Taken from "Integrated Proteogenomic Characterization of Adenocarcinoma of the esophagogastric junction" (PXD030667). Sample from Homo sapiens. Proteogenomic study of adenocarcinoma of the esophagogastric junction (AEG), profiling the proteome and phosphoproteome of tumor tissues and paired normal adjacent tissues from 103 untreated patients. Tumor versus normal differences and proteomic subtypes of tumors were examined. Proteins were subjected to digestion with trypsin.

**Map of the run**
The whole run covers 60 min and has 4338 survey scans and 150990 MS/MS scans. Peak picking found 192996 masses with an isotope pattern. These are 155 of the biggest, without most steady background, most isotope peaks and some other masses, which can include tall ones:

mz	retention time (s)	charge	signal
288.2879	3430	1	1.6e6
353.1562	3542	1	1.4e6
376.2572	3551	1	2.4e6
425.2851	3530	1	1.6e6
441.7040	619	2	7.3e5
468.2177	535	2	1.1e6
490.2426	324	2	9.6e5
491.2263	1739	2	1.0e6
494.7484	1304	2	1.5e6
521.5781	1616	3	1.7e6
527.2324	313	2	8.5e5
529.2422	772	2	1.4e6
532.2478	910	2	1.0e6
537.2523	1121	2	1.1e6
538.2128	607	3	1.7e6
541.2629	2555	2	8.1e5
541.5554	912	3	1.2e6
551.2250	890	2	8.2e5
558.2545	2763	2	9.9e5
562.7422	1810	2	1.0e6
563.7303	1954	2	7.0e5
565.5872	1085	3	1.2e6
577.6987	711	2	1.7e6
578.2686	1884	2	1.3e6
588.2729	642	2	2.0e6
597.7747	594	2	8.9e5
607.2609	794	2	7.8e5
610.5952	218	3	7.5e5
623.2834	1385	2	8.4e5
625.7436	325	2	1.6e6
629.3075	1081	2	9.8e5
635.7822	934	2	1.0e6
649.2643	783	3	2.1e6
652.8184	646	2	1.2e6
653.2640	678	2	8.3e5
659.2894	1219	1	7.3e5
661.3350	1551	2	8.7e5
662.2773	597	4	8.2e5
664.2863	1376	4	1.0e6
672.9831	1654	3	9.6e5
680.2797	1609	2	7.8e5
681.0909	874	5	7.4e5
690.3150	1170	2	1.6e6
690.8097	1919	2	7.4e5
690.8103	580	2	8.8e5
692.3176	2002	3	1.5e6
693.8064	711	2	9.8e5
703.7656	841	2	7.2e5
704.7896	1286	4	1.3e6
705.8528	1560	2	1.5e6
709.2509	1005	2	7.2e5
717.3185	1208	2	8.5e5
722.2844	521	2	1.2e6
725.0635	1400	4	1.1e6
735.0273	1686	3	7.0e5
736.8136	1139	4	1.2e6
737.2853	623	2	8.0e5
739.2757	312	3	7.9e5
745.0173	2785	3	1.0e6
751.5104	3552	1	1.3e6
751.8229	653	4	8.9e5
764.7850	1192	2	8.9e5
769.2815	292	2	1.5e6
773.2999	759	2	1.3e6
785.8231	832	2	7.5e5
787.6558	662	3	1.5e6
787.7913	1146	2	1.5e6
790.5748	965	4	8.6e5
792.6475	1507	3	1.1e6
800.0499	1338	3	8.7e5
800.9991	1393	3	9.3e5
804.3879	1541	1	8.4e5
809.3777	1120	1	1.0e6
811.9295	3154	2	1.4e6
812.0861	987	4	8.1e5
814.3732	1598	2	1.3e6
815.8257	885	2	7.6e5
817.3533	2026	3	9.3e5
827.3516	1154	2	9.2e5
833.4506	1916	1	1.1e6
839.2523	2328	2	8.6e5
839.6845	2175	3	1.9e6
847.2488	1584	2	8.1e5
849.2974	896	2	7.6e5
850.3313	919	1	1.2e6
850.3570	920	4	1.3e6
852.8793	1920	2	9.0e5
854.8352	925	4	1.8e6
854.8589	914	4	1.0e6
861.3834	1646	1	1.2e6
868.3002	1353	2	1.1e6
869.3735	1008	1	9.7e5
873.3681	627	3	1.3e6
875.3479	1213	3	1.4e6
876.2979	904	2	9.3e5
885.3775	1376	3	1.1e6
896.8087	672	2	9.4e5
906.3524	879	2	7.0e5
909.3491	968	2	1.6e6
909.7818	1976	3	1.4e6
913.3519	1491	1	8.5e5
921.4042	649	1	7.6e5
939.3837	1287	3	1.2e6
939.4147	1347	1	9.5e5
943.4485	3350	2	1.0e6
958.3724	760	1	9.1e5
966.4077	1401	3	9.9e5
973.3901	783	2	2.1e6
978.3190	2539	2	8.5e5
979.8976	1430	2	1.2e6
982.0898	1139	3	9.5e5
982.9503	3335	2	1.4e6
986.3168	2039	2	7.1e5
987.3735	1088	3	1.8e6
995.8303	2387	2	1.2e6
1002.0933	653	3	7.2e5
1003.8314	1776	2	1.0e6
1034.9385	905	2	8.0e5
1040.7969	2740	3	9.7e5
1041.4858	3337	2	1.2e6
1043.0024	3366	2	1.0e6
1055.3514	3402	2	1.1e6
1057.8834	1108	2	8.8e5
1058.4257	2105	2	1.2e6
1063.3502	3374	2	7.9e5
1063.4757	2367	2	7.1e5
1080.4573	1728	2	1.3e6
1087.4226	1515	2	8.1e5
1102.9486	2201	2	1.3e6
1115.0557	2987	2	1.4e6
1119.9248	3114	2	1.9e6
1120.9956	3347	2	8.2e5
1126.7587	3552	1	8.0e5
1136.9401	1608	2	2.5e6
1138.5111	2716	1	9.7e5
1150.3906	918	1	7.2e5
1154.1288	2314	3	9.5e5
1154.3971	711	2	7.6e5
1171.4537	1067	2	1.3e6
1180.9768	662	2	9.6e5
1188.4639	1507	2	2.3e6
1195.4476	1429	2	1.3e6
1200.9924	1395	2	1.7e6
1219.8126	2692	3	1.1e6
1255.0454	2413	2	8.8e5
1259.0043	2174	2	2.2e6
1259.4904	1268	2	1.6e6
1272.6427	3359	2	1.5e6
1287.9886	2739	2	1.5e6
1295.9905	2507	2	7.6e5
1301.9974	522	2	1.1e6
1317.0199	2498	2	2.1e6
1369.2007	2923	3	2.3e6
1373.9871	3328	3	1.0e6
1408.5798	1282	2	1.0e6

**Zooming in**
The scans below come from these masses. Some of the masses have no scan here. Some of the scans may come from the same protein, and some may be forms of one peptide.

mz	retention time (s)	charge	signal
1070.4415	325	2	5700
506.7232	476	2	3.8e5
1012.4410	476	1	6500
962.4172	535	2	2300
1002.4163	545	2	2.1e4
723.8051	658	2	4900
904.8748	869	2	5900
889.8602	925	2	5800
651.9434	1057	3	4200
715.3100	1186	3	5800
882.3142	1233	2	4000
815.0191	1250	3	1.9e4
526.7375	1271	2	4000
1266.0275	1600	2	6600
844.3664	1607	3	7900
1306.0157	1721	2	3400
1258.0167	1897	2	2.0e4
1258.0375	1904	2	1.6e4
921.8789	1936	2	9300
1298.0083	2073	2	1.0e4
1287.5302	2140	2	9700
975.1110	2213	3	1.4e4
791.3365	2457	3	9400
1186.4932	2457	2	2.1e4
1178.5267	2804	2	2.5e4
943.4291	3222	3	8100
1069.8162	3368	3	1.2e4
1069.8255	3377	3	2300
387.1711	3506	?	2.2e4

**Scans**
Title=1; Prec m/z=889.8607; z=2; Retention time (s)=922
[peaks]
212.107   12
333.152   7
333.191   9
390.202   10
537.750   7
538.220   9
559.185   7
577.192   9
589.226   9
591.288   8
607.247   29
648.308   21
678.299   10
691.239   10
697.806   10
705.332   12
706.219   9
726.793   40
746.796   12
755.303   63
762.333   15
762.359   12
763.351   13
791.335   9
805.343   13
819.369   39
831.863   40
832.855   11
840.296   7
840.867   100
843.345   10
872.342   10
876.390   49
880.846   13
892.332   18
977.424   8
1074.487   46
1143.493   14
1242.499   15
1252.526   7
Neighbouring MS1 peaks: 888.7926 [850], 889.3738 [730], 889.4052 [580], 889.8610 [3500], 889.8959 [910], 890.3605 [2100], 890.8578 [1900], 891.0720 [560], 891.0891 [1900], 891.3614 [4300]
Identified fragments: p-H3PO4²⁺ = 840.867; y18²⁺ = 755.303; y12 = 876.390; y14 = 1074.487; y17²⁺ = 726.793; y11 = 819.369; b7-H3PO4 = 607.247; y8 = 648.308; y15-H3PO4 = 1143.493; b9-H3PO4 = 805.343; p-H2O²⁺ = 880.846; y18-NH3²⁺ = 746.796; y10 = 762.359; y9 = 705.332; y4 = 390.202; b6 = 538.220; y3 = 333.191; y13 = 977.424; y7 = 591.288; y14²⁺ = 537.750
Sequence: (pyro)-QSAGPNS(ph)PTGGGGGGGSGGTR
Match confidence: confident
Protein: Zinc finger SWIM domain-containing protein 8 (ZSWIM8, A7E2V4)

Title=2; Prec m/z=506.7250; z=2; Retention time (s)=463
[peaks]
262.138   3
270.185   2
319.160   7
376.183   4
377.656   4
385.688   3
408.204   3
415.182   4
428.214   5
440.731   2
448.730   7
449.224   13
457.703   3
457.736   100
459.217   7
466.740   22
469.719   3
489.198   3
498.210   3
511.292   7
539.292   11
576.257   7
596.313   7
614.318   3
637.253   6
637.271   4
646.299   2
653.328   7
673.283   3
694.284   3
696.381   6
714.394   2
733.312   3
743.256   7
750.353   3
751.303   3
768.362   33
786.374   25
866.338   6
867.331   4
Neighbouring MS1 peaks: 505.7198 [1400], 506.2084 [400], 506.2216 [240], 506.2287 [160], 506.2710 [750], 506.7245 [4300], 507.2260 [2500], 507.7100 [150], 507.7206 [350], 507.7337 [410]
Identified fragments: p-H3PO4²⁺ = 457.736; b8-H3PO4 = 768.362; b5-H3PO4 = 539.292; y7 = 743.256; b6-H3PO4 = 596.313; b7-H3PO4 = 653.328; y6 = 576.257; y3 = 319.160; b8 = 866.338; y4 = 376.183; b5 = 637.271; b7 = 751.303; y2 = 262.138; p-NH3²⁺ = 498.210; b7-H2O = 733.312; b6 = 694.284
Sequence: RLS(ph)AEGGDK
Match confidence: confident
Protein: Zinc finger SWIM domain-containing protein 8 (ZSWIM8, A7E2V4)

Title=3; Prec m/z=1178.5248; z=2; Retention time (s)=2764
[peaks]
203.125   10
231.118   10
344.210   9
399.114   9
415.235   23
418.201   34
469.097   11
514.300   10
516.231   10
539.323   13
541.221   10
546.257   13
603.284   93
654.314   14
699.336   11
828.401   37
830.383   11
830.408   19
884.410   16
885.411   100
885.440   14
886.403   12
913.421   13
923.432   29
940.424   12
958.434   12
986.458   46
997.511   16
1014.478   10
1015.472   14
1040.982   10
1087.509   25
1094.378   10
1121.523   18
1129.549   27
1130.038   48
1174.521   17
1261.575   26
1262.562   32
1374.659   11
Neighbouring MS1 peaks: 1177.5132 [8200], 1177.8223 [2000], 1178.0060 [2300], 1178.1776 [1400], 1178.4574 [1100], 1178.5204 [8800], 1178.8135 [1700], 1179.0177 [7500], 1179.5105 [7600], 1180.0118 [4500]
Identified fragments: y9 = 885.411; y6 = 603.284; y10 = 986.458; y8 = 828.401; y4 = 418.201; p-H3PO4²⁺ = 1129.549; y13 = 1261.575; y11 = 1087.509; b4 = 415.235; b10-H3PO4 = 997.511; b9-H3PO4 = 884.410; y5 = 546.257; internal-S(ph)DGE = 469.097; y14 = 1374.659; b2 = 231.118; b5 = 514.300; a2 = 203.125; y21-H3PO4²⁺ = 1014.478
Sequence: MVLAVS(ph)DGELSSTTGPQGQGEGR
Match confidence: confident
Protein: Regulator of G-protein signaling 14 (RGS14, O43566)

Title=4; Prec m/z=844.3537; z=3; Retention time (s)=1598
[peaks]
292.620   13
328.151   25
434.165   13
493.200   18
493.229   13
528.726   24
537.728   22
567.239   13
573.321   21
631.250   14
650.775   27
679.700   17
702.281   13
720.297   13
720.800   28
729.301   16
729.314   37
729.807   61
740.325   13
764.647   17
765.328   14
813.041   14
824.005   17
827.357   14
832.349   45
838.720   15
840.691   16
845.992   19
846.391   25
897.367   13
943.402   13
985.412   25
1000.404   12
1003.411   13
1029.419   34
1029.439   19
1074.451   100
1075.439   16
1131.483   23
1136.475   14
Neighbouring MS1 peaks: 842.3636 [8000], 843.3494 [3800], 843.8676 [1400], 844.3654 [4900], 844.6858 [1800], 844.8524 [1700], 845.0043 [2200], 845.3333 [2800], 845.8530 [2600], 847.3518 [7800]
Identified fragments: b11 = 1074.451; y13²⁺ = 729.314; y9 = 1029.419; y13-NH3²⁺ = 720.800; b13²⁺ = 650.775; b10-H2O = 985.412; internal-PET = 328.151; b11-H2O²⁺ = 528.726; b11²⁺ = 537.728; b10-H2O²⁺ = 493.200; y7 = 827.357; internal-PETTSD = 631.250; y6 = 740.325; y13-H2O²⁺ = 720.297; b10 = 1003.411
Sequence: HTGM(ox)ASIDSSAPETTSDSS(ph)PTLSR
Match confidence: possible
Lower-ranked matches: HTGM(ox)ASIDSSAPETTSDSSPTLS(ph)R (unlikely); HTGM(ox)ASIDSSAPETTSDSSPT(ph)LSR (unlikely)
The peaks do not settle the modification site.
Protein: Zinc finger SWIM domain-containing protein 8 (ZSWIM8, A7E2V4)

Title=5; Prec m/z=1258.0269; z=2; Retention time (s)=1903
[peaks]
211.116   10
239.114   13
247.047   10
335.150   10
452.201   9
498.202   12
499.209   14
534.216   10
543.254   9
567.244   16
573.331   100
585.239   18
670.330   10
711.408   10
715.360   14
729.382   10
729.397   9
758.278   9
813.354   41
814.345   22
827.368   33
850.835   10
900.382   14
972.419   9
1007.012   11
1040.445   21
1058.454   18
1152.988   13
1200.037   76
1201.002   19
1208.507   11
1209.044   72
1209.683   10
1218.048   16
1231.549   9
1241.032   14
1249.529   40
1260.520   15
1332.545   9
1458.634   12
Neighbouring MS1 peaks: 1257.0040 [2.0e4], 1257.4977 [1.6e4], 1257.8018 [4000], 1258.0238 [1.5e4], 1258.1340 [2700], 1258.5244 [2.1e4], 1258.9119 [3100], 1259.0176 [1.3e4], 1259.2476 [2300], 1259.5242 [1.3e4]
Identified fragments: y5 = 573.331; p-H3PO4²⁺ = 1209.044; b8 = 813.354; p-NH3²⁺ = 1249.529; y7 = 827.368; b11-H2O = 1040.445; b11 = 1058.454; b6 = 585.239; b6-H2O = 567.244; b9 = 900.382; b2 = 239.114; y7-H3PO4 = 729.382; a2 = 211.116
Sequence: HTGMASIDSSAPETTSDSS(ph)PTLSR
Match confidence: likely
Lower-ranked matches: HTGMASIDSSAPETTSDS(ph)SPTLSR (unlikely)
The peaks do not settle the modification site.
Protein: Zinc finger SWIM domain-containing protein 8 (ZSWIM8, A7E2V4)

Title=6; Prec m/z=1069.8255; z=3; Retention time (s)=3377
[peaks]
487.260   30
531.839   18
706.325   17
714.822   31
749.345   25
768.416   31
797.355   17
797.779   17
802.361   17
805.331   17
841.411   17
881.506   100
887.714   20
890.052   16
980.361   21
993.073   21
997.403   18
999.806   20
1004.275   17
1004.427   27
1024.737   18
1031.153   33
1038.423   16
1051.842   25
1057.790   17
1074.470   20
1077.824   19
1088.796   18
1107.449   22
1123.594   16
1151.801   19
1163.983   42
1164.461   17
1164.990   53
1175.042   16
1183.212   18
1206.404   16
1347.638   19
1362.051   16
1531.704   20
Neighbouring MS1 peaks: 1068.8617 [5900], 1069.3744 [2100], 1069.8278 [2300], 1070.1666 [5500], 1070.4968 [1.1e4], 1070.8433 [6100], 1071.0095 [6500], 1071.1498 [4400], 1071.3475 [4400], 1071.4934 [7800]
Identified fragments: b9 = 881.506; y22²⁺ = 1163.983; y14²⁺ = 714.822; b8 = 768.416; y5 = 487.260; y15²⁺ = 805.331; y14-NH3²⁺ = 706.325; y19²⁺ = 1038.423
Sequence: VVLGDGVQLPPGDYSTT(ph)PGGTLFSTT(ph)PGGTR
Match confidence: unlikely
Lower-ranked matches: VVLGDGVQLPPGDYSTT(ph)PGGTLFS(ph)TTPGGTR (unlikely); VVLGDGVQLPPGDYSTT(ph)PGGTLFST(ph)TPGGTR (unlikely)
The peaks do not settle the modification site.
Protein: Eukaryotic translation initiation factor 4E-binding protein 1 (EIF4EBP1, Q13541), if the peptide is right

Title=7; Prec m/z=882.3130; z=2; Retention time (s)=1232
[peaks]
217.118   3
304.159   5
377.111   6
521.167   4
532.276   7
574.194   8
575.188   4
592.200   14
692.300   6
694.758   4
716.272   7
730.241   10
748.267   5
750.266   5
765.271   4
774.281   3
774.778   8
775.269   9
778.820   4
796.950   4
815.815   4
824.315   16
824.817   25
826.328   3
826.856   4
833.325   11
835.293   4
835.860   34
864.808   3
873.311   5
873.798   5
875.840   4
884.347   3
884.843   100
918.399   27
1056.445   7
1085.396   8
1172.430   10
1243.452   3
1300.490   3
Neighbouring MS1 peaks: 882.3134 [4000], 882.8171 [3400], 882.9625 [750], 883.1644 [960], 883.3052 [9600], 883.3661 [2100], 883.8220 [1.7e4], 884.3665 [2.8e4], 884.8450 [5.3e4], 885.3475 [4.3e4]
Identified fragments: y7 = 918.399; b6 = 592.200; p-H3PO4²⁺ = 833.325; y9 = 1172.430; b6-H2O = 574.194; y8 = 1085.396; y4 = 532.276; y5 = 692.300; b3 = 377.111; p-H2O²⁺ = 873.311; b8-H3PO4 = 748.267; p-NH3²⁺ = 873.798; y2 = 304.159; b5 = 521.167; y13-H2O²⁺ = 765.271; y13²⁺ = 774.281; y10 = 1243.452; y11 = 1300.490
Sequence: SEC(cam)SGASS(ph)PEC(cam)EVER
Match confidence: confident
Protein: SH3 domain-binding protein 5 (SH3BP5, O60239)

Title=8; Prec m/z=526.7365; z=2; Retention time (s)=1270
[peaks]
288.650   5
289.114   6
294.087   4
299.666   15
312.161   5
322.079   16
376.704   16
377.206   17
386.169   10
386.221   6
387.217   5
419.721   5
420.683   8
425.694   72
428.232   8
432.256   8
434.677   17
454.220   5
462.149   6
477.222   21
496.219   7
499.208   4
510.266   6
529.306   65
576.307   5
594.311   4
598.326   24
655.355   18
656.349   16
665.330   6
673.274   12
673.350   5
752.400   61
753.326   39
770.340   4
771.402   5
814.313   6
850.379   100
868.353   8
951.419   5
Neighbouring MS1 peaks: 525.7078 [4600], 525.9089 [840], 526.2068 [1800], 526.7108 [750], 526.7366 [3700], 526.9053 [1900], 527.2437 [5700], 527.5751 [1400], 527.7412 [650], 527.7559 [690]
Identified fragments: y5 = 529.306; y6-H3PO4 = 598.326; y6-H3PO4²⁺ = 299.666; y9 = 951.419
Sequence: TPSAS(ph)PDLGK
Match confidence: possible
Protein: Transcription factor Sp5 (SP5, Q6BEB4), if the peptide is right

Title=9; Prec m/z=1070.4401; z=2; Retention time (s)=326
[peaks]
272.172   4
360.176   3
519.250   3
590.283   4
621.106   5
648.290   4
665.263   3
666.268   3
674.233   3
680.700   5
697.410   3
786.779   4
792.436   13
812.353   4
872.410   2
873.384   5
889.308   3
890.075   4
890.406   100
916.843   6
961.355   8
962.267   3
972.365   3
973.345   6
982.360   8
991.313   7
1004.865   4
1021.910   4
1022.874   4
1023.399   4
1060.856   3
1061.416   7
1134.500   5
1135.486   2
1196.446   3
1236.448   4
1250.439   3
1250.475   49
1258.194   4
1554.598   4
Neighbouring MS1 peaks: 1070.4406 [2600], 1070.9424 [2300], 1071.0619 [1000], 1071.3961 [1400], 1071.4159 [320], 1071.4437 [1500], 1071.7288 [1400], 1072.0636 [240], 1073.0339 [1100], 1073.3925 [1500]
Identified fragments: nothing assigned
Sequence: none found

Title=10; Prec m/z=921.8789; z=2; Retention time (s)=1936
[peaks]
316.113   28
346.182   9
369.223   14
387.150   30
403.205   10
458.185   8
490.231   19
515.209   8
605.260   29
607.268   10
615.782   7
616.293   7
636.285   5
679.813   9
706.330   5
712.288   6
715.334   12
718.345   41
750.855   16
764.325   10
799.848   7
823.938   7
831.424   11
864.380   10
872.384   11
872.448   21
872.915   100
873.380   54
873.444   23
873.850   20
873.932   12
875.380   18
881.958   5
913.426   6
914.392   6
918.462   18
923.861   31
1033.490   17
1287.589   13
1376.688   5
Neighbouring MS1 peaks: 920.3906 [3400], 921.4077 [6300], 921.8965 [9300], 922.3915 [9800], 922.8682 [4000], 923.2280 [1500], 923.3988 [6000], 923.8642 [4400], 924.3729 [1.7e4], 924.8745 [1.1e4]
Identified fragments: y8 = 718.345; b4 = 387.150; y7 = 605.260; b3 = 316.113; y6 = 490.231; y10 = 918.462; y11 = 1033.490; y17-H3PO4²⁺ = 750.855; y14-H3PO4 = 1287.589; y16-H3PO4²⁺ = 715.334; y9 = 831.424; y16²⁺ = 764.325; y5 = 403.205; y4 = 346.182; y15-H3PO4²⁺ = 679.813; b6 = 515.209; b5 = 458.185; y13-H3PO4²⁺ = 615.782; y17²⁺ = 799.848; b8-H3PO4 = 712.288
Sequence: DEAAAGS(ph)QDSLLDSGGGGR
Match confidence: confident
Protein: Uncharacterized membrane protein C3orf80 (C3orf80, F5H4A9)

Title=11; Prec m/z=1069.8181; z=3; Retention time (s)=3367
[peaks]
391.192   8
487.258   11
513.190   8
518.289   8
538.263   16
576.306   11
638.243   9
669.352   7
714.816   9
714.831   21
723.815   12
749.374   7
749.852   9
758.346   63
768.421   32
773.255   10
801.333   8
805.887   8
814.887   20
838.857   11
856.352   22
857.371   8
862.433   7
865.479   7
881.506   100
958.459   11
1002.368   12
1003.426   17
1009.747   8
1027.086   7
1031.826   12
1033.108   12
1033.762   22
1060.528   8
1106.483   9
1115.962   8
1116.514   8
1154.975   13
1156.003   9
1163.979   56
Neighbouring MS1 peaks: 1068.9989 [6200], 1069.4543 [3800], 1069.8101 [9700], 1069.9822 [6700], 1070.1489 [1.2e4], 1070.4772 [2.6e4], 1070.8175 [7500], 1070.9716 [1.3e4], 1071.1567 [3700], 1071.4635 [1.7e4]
Identified fragments: b9 = 881.506; y22²⁺ = 1163.979; b8 = 768.421; y8 = 856.352; y14²⁺ = 714.831; y9 = 1003.426; y22-H2O²⁺ = 1154.975; y5 = 487.258; y10 = 1116.514
Sequence: VVLGDGVQLPPGDYSTT(ph)PGGTLFSTT(ph)PGGTR
Match confidence: unlikely
Lower-ranked matches: VVLGDGVQLPPGDYST(ph)TPGGTLFSTT(ph)PGGTR (unlikely); VVLGDGVQLPPGDYS(ph)TTPGGTLFSTT(ph)PGGTR (unlikely); VVLGDGVQLPPGDYSTT(ph)PGGTLFS(ph)TTPGGTR (unlikely)
The peaks do not settle the modification site.
Protein: Eukaryotic translation initiation factor 4E-binding protein 1 (EIF4EBP1, Q13541), if the peptide is right

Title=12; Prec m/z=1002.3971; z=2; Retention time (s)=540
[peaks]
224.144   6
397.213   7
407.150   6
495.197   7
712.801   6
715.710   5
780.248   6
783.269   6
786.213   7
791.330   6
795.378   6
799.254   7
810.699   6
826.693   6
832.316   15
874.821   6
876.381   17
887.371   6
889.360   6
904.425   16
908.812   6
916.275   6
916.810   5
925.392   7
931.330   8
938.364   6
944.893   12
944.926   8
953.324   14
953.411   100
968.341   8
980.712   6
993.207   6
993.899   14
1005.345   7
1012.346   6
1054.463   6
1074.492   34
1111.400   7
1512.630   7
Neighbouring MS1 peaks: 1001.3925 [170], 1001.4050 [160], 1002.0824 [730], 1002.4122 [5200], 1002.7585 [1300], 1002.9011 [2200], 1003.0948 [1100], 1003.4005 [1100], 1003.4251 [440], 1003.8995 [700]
Identified fragments: p-H3PO4²⁺ = 953.411; y14 = 1074.492; y12 = 876.381; p-NH3²⁺ = 993.899; b4-H3PO4 = 397.213; b4 = 495.197; b10-NH3 = 1111.400; y21-H3PO4²⁺ = 889.360; y21²⁺ = 938.364
Sequence: KQS(ph)AGPNS(ph)PTGGGGGGGSGGTR
Match confidence: possible
Protein: Zinc finger SWIM domain-containing protein 8 (ZSWIM8, A7E2V4), if the peptide is right

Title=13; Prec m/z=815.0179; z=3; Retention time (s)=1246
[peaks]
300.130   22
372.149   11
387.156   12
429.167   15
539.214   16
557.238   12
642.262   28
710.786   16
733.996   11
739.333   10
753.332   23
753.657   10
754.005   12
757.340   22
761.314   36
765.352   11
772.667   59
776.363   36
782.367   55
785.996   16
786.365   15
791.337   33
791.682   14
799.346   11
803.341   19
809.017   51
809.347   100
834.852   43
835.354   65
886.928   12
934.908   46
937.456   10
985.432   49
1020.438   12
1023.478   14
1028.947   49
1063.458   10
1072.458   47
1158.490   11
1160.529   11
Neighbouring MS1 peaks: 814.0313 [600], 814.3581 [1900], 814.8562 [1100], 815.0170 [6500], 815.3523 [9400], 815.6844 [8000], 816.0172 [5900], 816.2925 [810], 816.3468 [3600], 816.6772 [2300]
Identified fragments: p-NH3³⁺ = 809.347; y15²⁺+i = 835.354; p-H3PO4³⁺ = 782.367; p-H2O³⁺ = 809.017; y19²⁺ = 1028.947; y18²⁺ = 985.432; y20²⁺ = 1072.458; y17²⁺ = 934.908; y15²⁺ = 834.852; y14²⁺ = 761.314; y23³⁺ = 791.337; y12²⁺ = 642.262; b9-H2O = 757.340; b4 = 300.130; y13²⁺ = 710.786; b11 = 1023.478; b5 = 387.156; y19-NH3²⁺ = 1020.438; b7-H2O = 557.238; b12 = 1160.529; y20-H2O²⁺ = 1063.458
Sequence: AGGNSSTSIFTHPS(ph)SSGGHQGPHR
Match confidence: unlikely
Lower-ranked matches: AGGNSSTSIFTHPSS(ph)SGGHQGPHR (unlikely); AGGNSSTSIFTHPSSS(ph)GGHQGPHR (unlikely)
The peaks do not settle the modification site.
Protein: Zinc finger SWIM domain-containing protein 8 (ZSWIM8, A7E2V4)

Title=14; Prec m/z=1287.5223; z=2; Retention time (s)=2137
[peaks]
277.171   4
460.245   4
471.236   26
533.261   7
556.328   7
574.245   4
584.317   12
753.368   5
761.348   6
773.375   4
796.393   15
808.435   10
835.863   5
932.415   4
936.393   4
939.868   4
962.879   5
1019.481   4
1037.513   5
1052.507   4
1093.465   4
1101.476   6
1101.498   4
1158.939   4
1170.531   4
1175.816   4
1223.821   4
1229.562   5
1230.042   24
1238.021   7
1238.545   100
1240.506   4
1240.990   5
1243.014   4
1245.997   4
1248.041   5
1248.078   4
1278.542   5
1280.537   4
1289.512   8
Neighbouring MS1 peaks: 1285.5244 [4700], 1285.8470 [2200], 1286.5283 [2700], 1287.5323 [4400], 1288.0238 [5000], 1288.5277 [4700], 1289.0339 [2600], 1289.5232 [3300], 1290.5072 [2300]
Identified fragments: nothing assigned
Sequence: no confident match

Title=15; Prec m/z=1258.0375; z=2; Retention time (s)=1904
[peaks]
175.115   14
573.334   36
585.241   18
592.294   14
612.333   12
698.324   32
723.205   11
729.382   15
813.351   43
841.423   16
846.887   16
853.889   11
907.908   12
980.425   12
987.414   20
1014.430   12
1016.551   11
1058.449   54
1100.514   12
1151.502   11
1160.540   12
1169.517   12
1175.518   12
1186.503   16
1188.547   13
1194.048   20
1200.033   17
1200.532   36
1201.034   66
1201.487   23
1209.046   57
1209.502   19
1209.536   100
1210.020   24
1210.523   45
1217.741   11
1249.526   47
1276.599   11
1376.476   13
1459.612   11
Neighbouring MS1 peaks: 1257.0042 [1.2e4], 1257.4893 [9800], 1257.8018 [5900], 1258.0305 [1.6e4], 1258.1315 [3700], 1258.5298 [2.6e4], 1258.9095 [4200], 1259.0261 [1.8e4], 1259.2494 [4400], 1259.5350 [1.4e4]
Identified fragments: p-H3PO4²⁺ = 1209.046; b11 = 1058.449; p-NH3²⁺ = 1249.526; b8 = 813.351; y5 = 573.334; b7 = 698.324; b10 = 987.414; b6 = 585.241; y7-H3PO4 = 729.382; y1 = 175.115
Sequence: HTGMASIDSSAPETTSDSS(ph)PTLSR
Match confidence: likely
Lower-ranked matches: HTGMASIDSSAPETTSDS(ph)SPTLSR (unlikely)
The peaks do not settle the modification site.
Protein: Zinc finger SWIM domain-containing protein 8 (ZSWIM8, A7E2V4)

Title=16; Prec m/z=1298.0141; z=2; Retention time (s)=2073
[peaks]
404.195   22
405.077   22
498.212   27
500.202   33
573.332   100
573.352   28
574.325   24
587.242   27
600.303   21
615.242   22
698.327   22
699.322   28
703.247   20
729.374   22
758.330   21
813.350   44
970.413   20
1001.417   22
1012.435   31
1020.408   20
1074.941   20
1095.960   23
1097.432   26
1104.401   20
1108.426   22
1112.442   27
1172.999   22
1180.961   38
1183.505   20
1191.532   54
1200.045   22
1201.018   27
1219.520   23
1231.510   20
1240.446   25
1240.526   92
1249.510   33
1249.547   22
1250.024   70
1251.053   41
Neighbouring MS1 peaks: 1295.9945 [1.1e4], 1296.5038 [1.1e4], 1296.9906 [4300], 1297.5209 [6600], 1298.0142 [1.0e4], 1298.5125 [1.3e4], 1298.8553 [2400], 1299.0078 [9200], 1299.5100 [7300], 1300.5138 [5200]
Identified fragments: y5 = 573.332; b8 = 813.350; y10-H2O = 1112.442; b5 = 498.212; b7 = 698.327; y7-H3PO4 = 729.374; y11 = 1231.510
Sequence: HTGMASIDSS(ph)APETTSDSS(ph)PTLSR
Match confidence: unlikely
Lower-ranked matches: HTGMASIDS(ph)SAPETTSDSS(ph)PTLSR (unlikely)
The peaks do not settle the modification site.
Protein: Zinc finger SWIM domain-containing protein 8 (ZSWIM8, A7E2V4), if the peptide is right

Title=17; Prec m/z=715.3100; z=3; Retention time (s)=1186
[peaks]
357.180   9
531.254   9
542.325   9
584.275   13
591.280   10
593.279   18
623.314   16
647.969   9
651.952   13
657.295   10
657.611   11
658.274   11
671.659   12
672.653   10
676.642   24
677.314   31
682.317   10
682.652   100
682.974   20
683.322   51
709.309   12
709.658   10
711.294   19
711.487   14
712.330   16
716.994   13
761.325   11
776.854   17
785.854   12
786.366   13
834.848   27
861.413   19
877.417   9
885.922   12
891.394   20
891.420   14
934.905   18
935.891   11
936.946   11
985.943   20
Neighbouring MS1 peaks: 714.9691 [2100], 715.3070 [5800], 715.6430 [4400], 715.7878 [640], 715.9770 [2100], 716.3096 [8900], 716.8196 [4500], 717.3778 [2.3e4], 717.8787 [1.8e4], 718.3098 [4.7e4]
Identified fragments: p-H3PO4³⁺ = 682.652; y15²⁺ = 834.848; y16²⁺ = 891.394; b8 = 861.413; y12-H3PO4²⁺ = 593.279; y17²⁺ = 934.905; y14-H3PO4²⁺ = 712.330; b6 = 623.314; y15-H3PO4²⁺ = 785.854; p-H2O³⁺ = 709.309; y17-H3PO4²⁺ = 885.922; y14²⁺ = 761.325; y18³⁺ = 657.295
Sequence: SSTSIFTHPS(ph)SSGGHQGPHR
Match confidence: unlikely
Lower-ranked matches: SSTSIFTHPSS(ph)SGGHQGPHR (unlikely); SSTSIFTHPSSS(ph)GGHQGPHR (unlikely)
The peaks do not settle the modification site.
Protein: Zinc finger SWIM domain-containing protein 8 (ZSWIM8, A7E2V4)

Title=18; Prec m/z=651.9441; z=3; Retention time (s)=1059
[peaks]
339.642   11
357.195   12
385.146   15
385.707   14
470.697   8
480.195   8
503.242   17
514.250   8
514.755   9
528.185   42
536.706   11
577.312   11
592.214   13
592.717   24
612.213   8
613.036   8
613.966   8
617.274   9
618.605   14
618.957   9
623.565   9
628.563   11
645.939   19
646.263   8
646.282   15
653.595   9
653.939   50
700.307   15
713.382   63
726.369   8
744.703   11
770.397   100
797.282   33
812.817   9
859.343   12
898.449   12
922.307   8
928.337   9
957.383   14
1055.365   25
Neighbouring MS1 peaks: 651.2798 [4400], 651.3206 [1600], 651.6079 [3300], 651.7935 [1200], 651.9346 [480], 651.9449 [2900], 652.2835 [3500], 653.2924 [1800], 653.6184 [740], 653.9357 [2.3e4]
Identified fragments: y8 = 770.397; y7 = 713.382; b10²⁺ = 528.185; b8 = 797.282; b10 = 1055.365; b11²⁺+i = 592.717; p-NH3³⁺ = 645.939; y5 = 503.242; b10-H3PO4 = 957.383; y8²⁺ = 385.707; b11²⁺ = 592.214; y9 = 898.449; y7²⁺ = 357.195; p-H3PO4³⁺ = 618.957; y10²⁺+i = 514.755; b12-NH3²⁺ = 612.213; y10²⁺ = 514.250
Sequence: DGS(ph)NKSGAEEQGPIDGPSK picked at isotope +1
Match confidence: probable
Protein: Trans-Golgi network integral membrane protein 2 (TGOLN2, O43493)

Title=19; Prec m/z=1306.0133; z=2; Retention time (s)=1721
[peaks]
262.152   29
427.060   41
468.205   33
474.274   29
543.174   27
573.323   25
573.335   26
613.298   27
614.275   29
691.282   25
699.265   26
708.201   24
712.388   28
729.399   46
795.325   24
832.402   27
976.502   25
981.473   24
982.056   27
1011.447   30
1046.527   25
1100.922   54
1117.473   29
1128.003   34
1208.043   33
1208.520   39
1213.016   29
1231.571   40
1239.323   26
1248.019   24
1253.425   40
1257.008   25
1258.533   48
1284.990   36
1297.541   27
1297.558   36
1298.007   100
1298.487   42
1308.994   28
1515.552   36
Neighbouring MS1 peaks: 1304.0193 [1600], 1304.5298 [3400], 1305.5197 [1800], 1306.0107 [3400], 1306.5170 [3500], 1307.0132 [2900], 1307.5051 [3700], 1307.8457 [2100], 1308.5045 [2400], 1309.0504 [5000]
Identified fragments: y7-H3PO4 = 729.399; y2 = 262.152; y5 = 573.335; p-H3PO4²⁺ = 1257.008
Sequence: HTGM(ox)ASIDSS(ph)APETTSDSS(ph)PTLSR
Match confidence: unlikely
Lower-ranked matches: HTGM(ox)AS(ph)IDSSAPETTSDSS(ph)PTLSR (unlikely); HTGM(ox)ASIDSSAPETTS(ph)DSS(ph)PTLSR (unlikely); HT(ph)GM(ox)ASIDSSAPETTSDSS(ph)PTLSR (unlikely)
The peaks do not settle the modification site.
Protein: Zinc finger SWIM domain-containing protein 8 (ZSWIM8, A7E2V4), if the peptide is right

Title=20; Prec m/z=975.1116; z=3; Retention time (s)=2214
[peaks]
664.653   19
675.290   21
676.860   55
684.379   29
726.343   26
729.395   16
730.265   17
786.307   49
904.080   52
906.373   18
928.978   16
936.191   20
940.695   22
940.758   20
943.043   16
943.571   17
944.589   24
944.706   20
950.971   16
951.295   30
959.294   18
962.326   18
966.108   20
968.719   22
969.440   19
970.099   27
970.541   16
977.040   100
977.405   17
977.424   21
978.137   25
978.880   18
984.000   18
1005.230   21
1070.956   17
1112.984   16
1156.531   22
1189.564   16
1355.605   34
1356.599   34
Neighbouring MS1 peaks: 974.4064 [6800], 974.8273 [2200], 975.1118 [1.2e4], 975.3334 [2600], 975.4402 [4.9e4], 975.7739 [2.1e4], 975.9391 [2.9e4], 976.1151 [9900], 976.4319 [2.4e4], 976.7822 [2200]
Identified fragments: y13²⁺ = 676.860; y25³⁺ = 904.080; b14²⁺ = 786.307; y25²⁺ = 1355.605; p-NH3³⁺ = 969.440
Sequence: NVPESSPHS(ph)PC(cam)EGLPSEAALTPRPEGK
Match confidence: unlikely
Lower-ranked matches: NVPESS(ph)PHSPC(cam)EGLPSEAALTPRPEGK (unlikely)
The peaks do not settle the modification site.
Protein: Zinc finger SWIM domain-containing protein 8 (ZSWIM8, A7E2V4), if the peptide is right

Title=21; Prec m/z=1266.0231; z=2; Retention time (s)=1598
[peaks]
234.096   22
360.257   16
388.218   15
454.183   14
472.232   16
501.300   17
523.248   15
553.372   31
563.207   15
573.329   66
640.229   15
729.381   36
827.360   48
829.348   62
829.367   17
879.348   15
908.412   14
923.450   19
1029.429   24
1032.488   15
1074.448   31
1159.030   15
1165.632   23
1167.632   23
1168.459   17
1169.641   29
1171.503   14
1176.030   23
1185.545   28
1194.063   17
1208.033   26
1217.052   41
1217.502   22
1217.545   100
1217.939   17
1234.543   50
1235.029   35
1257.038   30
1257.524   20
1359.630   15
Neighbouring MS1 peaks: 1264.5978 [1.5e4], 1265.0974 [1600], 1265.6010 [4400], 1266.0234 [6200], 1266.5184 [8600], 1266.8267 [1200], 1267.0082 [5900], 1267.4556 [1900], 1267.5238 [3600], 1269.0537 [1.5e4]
Identified fragments: p-H3PO4²⁺+i = 1217.545; y5 = 573.329; b8 = 829.348; y7 = 827.360; p-H3PO4²⁺ = 1217.052; y7-H3PO4 = 729.381; b11 = 1074.448; p-H2O²⁺ = 1257.038; y9 = 1029.429; p-NH3²⁺ = 1257.524; y13-H3PO4 = 1359.630; y10-H3PO4 = 1032.488; b12 = 1171.503
Sequence: HTGM(ox)ASIDSSAPETTSDSS(ph)PTLSR
Match confidence: probable
Protein: Zinc finger SWIM domain-containing protein 8 (ZSWIM8, A7E2V4)

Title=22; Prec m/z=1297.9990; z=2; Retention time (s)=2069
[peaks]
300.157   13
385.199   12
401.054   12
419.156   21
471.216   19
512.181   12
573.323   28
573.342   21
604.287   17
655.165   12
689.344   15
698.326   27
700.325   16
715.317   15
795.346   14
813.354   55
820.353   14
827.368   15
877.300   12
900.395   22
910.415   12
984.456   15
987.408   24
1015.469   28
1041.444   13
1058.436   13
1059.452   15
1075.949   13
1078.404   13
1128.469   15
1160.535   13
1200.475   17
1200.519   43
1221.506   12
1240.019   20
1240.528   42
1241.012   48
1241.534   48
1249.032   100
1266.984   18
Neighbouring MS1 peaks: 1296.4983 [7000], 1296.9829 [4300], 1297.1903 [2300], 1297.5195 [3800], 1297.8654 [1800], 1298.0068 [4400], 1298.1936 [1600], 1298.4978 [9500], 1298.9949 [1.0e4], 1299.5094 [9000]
Identified fragments: nothing assigned
Sequence: no reliable match

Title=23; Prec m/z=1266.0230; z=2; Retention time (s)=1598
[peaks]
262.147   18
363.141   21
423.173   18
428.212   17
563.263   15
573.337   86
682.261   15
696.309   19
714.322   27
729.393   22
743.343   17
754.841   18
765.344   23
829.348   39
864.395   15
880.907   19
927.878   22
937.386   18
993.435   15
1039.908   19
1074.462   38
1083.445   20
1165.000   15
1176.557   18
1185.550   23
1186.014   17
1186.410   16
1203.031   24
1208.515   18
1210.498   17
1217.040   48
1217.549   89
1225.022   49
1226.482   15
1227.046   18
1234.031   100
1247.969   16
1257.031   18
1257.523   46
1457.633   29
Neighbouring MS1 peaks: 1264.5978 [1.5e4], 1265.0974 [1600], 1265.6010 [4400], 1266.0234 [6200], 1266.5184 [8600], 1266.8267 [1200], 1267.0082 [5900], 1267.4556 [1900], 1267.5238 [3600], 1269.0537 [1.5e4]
Same precursor as scan 21 and at about the same time. Recurring here: that scan's b8, b11 and y5.
Identified fragments: p-CH4SO²⁺ = 1234.031; p-H3PO4²⁺+i = 1217.549; y5 = 573.337; p-H3PO4²⁺ = 1217.040; p-NH3²⁺ = 1257.523; b8 = 829.348; b11 = 1074.462; y13 = 1457.633; b7 = 714.322; y7-H3PO4 = 729.393; b7-H2O = 696.309; p-H2O²⁺ = 1257.031; y2 = 262.147
Sequence: HTGM(ox)ASIDSSAPETTSDSS(ph)PTLSR
Match confidence: likely
Lower-ranked matches: HTGM(ox)ASIDSSAPETTSDS(ph)SPTLSR (unlikely)
The peaks do not settle the modification site.
Protein: Zinc finger SWIM domain-containing protein 8 (ZSWIM8, A7E2V4)

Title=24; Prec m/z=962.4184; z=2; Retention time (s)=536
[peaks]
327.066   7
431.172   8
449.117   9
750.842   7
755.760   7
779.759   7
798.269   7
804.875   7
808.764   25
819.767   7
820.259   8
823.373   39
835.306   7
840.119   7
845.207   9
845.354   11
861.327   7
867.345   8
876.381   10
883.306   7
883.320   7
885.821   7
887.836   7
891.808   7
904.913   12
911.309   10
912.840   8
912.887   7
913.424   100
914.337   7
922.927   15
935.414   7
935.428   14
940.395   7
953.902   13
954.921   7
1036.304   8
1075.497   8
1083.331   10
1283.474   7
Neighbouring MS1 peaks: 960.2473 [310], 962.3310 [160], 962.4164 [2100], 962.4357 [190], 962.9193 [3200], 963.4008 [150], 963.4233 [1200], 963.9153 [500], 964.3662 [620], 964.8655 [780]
Identified fragments: p-H3PO4²⁺ = 913.424; p-NH3²⁺ = 953.902; y12 = 876.381
Sequence: KQSAGPNS(ph)PTGGGGGGGSGGTR
Match confidence: unlikely
Lower-ranked matches: KQSAGPNSPTGGGGGGGS(ph)GGTR (unlikely); KQS(ph)AGPNSPTGGGGGGGSGGTR (unlikely); KQSAGPNSPT(ph)GGGGGGGSGGTR (unlikely)
The peaks do not settle the modification site.
Protein: Zinc finger SWIM domain-containing protein 8 (ZSWIM8, A7E2V4), if the peptide is right

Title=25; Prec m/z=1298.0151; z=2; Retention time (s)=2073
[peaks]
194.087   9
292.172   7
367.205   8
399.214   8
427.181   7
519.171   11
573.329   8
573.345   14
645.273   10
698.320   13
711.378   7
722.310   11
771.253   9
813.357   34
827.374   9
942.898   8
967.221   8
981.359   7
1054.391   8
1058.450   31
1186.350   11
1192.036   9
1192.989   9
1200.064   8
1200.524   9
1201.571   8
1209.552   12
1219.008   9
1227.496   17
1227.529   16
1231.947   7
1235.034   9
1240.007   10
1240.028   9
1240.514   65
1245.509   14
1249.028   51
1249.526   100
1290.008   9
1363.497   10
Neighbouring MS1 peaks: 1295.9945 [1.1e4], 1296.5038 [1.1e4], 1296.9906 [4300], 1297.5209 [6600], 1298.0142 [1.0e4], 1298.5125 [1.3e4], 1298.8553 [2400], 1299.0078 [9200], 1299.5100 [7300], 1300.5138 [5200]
Identified fragments: p-H3PO4²⁺+i = 1249.526; p-H3PO4²⁺ = 1249.028; b8 = 813.357; b11 = 1058.450; b7 = 698.320; y6-H2O = 722.310; y7 = 827.374; y5 = 573.329; b4 = 427.181
Sequence: HTGMASIDSSAPETTS(ph)DSS(ph)PTLSR
Match confidence: unlikely
Lower-ranked matches: HTGMASIDSSAPETTSDS(ph)S(ph)PTLSR (unlikely); HTGMASIDSSAPETTS(ph)DS(ph)SPTLSR (unlikely); HTGMASIDSSAPET(ph)TSDSS(ph)PTLSR (unlikely)
The peaks do not settle the modification site.
Protein: Zinc finger SWIM domain-containing protein 8 (ZSWIM8, A7E2V4), if the peptide is right

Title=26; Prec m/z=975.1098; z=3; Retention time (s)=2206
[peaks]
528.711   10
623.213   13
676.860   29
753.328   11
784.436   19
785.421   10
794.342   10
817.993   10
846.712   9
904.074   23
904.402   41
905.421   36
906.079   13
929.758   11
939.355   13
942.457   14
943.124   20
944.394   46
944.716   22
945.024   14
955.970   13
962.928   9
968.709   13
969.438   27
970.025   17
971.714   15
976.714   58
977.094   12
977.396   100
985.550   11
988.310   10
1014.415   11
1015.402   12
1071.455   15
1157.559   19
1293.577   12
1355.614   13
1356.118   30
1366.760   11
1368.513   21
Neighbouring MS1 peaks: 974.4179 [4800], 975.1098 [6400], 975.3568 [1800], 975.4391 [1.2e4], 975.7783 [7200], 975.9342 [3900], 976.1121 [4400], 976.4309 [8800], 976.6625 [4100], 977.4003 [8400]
Identified fragments: y25³⁺+i = 904.402; y25²⁺+i = 1356.118; y13²⁺ = 676.860; p-NH3³⁺ = 969.438; y25³⁺ = 904.074; y7 = 784.436; p-H3PO4³⁺ = 942.457; y25²⁺ = 1355.614; b9 = 1015.402
Sequence: NVPESS(ph)PHSPC(cam)EGLPSEAALTPRPEGK
Match confidence: unlikely
Lower-ranked matches: NVPESSPHS(ph)PC(cam)EGLPSEAALTPRPEGK (unlikely); NVPES(ph)SPHSPC(cam)EGLPSEAALTPRPEGK (unlikely)
The peaks do not settle the modification site.
Protein: Zinc finger SWIM domain-containing protein 8 (ZSWIM8, A7E2V4), if the peptide is right

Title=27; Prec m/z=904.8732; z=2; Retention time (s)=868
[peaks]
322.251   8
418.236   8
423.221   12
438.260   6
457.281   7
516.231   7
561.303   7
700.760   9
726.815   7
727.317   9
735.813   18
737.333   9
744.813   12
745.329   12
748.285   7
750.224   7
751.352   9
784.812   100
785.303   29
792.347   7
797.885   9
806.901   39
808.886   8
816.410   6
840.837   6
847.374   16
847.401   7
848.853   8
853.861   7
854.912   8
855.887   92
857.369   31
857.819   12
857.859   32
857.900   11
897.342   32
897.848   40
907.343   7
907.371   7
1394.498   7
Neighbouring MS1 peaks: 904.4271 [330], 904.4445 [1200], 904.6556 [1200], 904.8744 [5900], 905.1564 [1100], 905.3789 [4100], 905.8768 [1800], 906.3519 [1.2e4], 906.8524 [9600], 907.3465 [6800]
Identified fragments: p-H3PO4²⁺ = 855.887; y4 = 457.281; y15²⁺ = 840.837
Sequence: KS(ph)LGSTEGESES(ph)RPGK
Match confidence: unlikely
Lower-ranked matches: KS(ph)LGSTEGES(ph)ESRPGK (unlikely); KSLGSTEGES(ph)ES(ph)RPGK (unlikely); KSLGS(ph)TEGESES(ph)RPGK (unlikely)
The peaks do not settle the modification site.
Protein: Regulator of G-protein signaling 14 (RGS14, O43566), if the peptide is right

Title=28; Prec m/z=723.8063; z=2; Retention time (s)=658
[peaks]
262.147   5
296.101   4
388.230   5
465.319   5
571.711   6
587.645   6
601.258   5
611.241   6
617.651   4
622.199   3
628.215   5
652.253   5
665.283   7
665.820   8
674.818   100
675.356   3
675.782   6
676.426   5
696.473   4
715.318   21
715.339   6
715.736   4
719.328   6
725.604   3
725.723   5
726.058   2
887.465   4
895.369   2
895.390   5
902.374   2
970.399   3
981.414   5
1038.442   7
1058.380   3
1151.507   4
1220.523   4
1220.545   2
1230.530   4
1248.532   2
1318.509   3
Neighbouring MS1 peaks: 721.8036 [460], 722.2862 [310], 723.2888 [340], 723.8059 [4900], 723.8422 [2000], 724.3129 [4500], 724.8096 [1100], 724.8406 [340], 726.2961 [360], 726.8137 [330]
Identified fragments: p-H3PO4²⁺ = 674.818; y10 = 1038.442; y9 = 981.414; y2 = 262.147; y11 = 1151.507; b2 = 296.101; y12 = 1318.509; y12-H3PO4 = 1220.545
Sequence: KS(ph)LGSTEGESESR
Match confidence: likely
Protein: Regulator of G-protein signaling 14 (RGS14, O43566), if the peptide is right

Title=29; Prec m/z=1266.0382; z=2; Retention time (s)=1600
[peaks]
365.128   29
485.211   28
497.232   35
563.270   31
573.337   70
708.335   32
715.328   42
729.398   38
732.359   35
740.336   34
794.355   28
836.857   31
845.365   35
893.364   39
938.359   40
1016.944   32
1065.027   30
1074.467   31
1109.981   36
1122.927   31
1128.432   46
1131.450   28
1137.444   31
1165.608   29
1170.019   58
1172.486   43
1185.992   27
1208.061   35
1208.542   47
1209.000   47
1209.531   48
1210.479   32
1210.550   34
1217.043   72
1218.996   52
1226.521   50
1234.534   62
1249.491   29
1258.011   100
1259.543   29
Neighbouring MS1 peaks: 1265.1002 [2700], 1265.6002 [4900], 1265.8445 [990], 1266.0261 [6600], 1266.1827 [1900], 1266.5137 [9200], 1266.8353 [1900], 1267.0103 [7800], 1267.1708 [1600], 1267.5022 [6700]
Identified fragments: p-H3PO4²⁺ = 1217.043; y5 = 573.337; y7-H3PO4 = 729.398; y6 = 740.336; b11 = 1074.467
Sequence: HTGM(ox)ASIDSSAPETTSDSS(ph)PTLSR
Match confidence: possible
Protein: Zinc finger SWIM domain-containing protein 8 (ZSWIM8, A7E2V4), if the peptide is right

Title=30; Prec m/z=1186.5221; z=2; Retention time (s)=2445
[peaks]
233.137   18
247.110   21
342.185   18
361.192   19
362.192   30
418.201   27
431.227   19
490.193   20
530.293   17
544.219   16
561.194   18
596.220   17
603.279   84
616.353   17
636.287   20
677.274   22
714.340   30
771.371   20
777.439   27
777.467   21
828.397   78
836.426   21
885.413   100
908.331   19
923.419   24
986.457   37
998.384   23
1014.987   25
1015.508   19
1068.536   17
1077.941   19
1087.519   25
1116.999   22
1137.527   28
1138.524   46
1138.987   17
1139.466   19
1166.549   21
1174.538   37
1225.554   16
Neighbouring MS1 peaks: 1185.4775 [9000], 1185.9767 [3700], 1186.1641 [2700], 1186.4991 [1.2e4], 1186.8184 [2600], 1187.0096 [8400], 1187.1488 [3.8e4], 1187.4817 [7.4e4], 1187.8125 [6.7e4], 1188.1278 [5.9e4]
Relative to scan 3, this peptide measures about 15.99 Da heavier. Shared peaks include scan 3's y4, y6, y8, y9, y10 and y11. Moved by the same mass: scan 3's b2 to 247.110, b4 to 431.227, b5 to 530.293.
Identified fragments: y9 = 885.413; y6 = 603.279; y8 = 828.397; y10 = 986.457; y12 = 1174.538; b7-H3PO4 = 714.340; p-H3PO4²⁺ = 1137.527; y4 = 418.201; y11 = 1087.519; b9 = 998.384; b2 = 247.110; b8-H3PO4 = 771.371; b4 = 431.227; b3-H2O = 342.185; b5 = 530.293
Sequence: M(ox)VLAVS(ph)DGELSSTTGPQGQGEGR
Match confidence: probable
Lower-ranked matches: M(ox)VLAVSDGELS(ph)STTGPQGQGEGR (unlikely)
The peaks do not settle the modification site.
Protein: Regulator of G-protein signaling 14 (RGS14, O43566)

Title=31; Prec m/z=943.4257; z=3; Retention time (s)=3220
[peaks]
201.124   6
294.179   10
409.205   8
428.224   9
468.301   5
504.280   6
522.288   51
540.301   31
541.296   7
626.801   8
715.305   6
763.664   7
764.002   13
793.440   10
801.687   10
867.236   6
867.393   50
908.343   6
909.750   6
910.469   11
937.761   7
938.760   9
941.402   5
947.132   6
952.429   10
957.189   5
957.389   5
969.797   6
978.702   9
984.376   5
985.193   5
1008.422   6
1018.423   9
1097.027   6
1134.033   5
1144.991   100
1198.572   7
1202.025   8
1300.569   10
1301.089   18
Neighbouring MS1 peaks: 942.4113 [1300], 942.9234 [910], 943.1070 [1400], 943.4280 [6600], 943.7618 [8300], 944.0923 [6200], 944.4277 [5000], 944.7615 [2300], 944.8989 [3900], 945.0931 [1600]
Identified fragments: y21²⁺ = 1144.991; b5-H2O = 522.288; y24³⁺ = 867.393; b5 = 540.301; y24²⁺ = 1300.569; b8 = 793.440; y18²⁺ = 1018.423; b4-H2O = 409.205; y11²⁺ = 626.801; p-NH3³⁺ = 937.761; a2 = 201.124
Sequence: DLPTIPGVTS(ph)PSSDEPPMEASQSHLR
Match confidence: unlikely
Lower-ranked matches: DLPTIPGVTSPSS(ph)DEPPMEASQSHLR (unlikely); DLPTIPGVTSPSSDEPPMEASQS(ph)HLR (unlikely); DLPTIPGVTSPS(ph)SDEPPMEASQSHLR (unlikely)
The peaks do not settle the modification site.
Protein: Eukaryotic translation initiation factor 4E-binding protein 1 (EIF4EBP1, Q13541), if the peptide is right

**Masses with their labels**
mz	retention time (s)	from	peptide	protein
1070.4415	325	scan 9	unassigned	-
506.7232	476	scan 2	RLS(ph)AEGGDK	ZSWIM8
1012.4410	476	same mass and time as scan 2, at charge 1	RLS(ph)AEGGDK	ZSWIM8
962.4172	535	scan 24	KQSAGPNS(ph)PTGGGGGGGSGGTR (only a guess)	ZSWIM8, if the peptide is right
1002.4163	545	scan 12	KQS(ph)AGPNS(ph)PTGGGGGGGSGGTR (uncertain)	ZSWIM8, if the peptide is right
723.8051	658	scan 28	KS(ph)LGSTEGESESR (uncertain)	RGS14, if the peptide is right
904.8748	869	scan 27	KS(ph)LGSTEGESES(ph)RPGK (only a guess)	RGS14, if the peptide is right
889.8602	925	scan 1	(pyro)-QSAGPNS(ph)PTGGGGGGGSGGTR	ZSWIM8
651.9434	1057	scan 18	DGS(ph)NKSGAEEQGPIDGPSK picked at isotope +1	TGOLN2
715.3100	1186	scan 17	SSTSIFTHPS(ph)SSGGHQGPHR (site uncertain)	ZSWIM8
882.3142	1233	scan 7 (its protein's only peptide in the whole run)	SEC(cam)SGASS(ph)PEC(cam)EVER	SH3BP5 (rests on one peptide)
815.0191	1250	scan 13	AGGNSSTSIFTHPS(ph)SSGGHQGPHR (site uncertain)	ZSWIM8
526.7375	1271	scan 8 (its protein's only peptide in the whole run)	TPSAS(ph)PDLGK (uncertain)	SP5, if the peptide is right (rests on one peptide)
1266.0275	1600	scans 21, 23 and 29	HTGM(ox)ASIDSSAPETTSDSS(ph)PTLSR	ZSWIM8
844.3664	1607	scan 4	HTGM(ox)ASIDSSAPETTSDSS(ph)PTLSR (site uncertain)	ZSWIM8
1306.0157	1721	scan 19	HTGM(ox)ASIDSS(ph)APETTSDSS(ph)PTLSR (only a guess)	ZSWIM8, if the peptide is right
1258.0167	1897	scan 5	HTGMASIDSSAPETTSDSS(ph)PTLSR (site uncertain)	ZSWIM8
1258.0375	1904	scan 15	HTGMASIDSSAPETTSDSS(ph)PTLSR (site uncertain)	ZSWIM8
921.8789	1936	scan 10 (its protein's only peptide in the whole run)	DEAAAGS(ph)QDSLLDSGGGGR	C3orf80 (rests on one peptide)
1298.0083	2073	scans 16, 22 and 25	HTGMASIDSS(ph)APETTSDSS(ph)PTLSR (only a guess)	ZSWIM8, if the peptide is right
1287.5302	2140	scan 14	unassigned	-
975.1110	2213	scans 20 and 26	NVPESSPHS(ph)PC(cam)EGLPSEAALTPRPEGK (only a guess)	ZSWIM8, if the peptide is right
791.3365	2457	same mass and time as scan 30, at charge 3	M(ox)VLAVS(ph)DGELSSTTGPQGQGEGR (site uncertain)	RGS14
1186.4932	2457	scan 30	M(ox)VLAVS(ph)DGELSSTTGPQGQGEGR (site uncertain)	RGS14
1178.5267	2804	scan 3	MVLAVS(ph)DGELSSTTGPQGQGEGR	RGS14
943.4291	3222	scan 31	DLPTIPGVTS(ph)PSSDEPPMEASQSHLR (only a guess)	EIF4EBP1, if the peptide is right
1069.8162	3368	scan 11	VVLGDGVQLPPGDYSTT(ph)PGGTLFSTT(ph)PGGTR (only a guess)	EIF4EBP1, if the peptide is right
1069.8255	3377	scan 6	VVLGDGVQLPPGDYSTT(ph)PGGTLFSTT(ph)PGGTR (only a guess)	EIF4EBP1, if the peptide is right
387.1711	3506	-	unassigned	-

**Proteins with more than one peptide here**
- Scans 1, 2, 4, 5, 13, 15, 17, 21 and 23: 5 peptides of Zinc finger SWIM domain-containing protein 8 (ZSWIM8, A7E2V4). These scans cover residues 47-67, 565-573, 1138-1161 and 1252-1275 of its 1837 residues. Scans 12, 16, 19, 20, 24, 25, 26 and 29 may belong here too.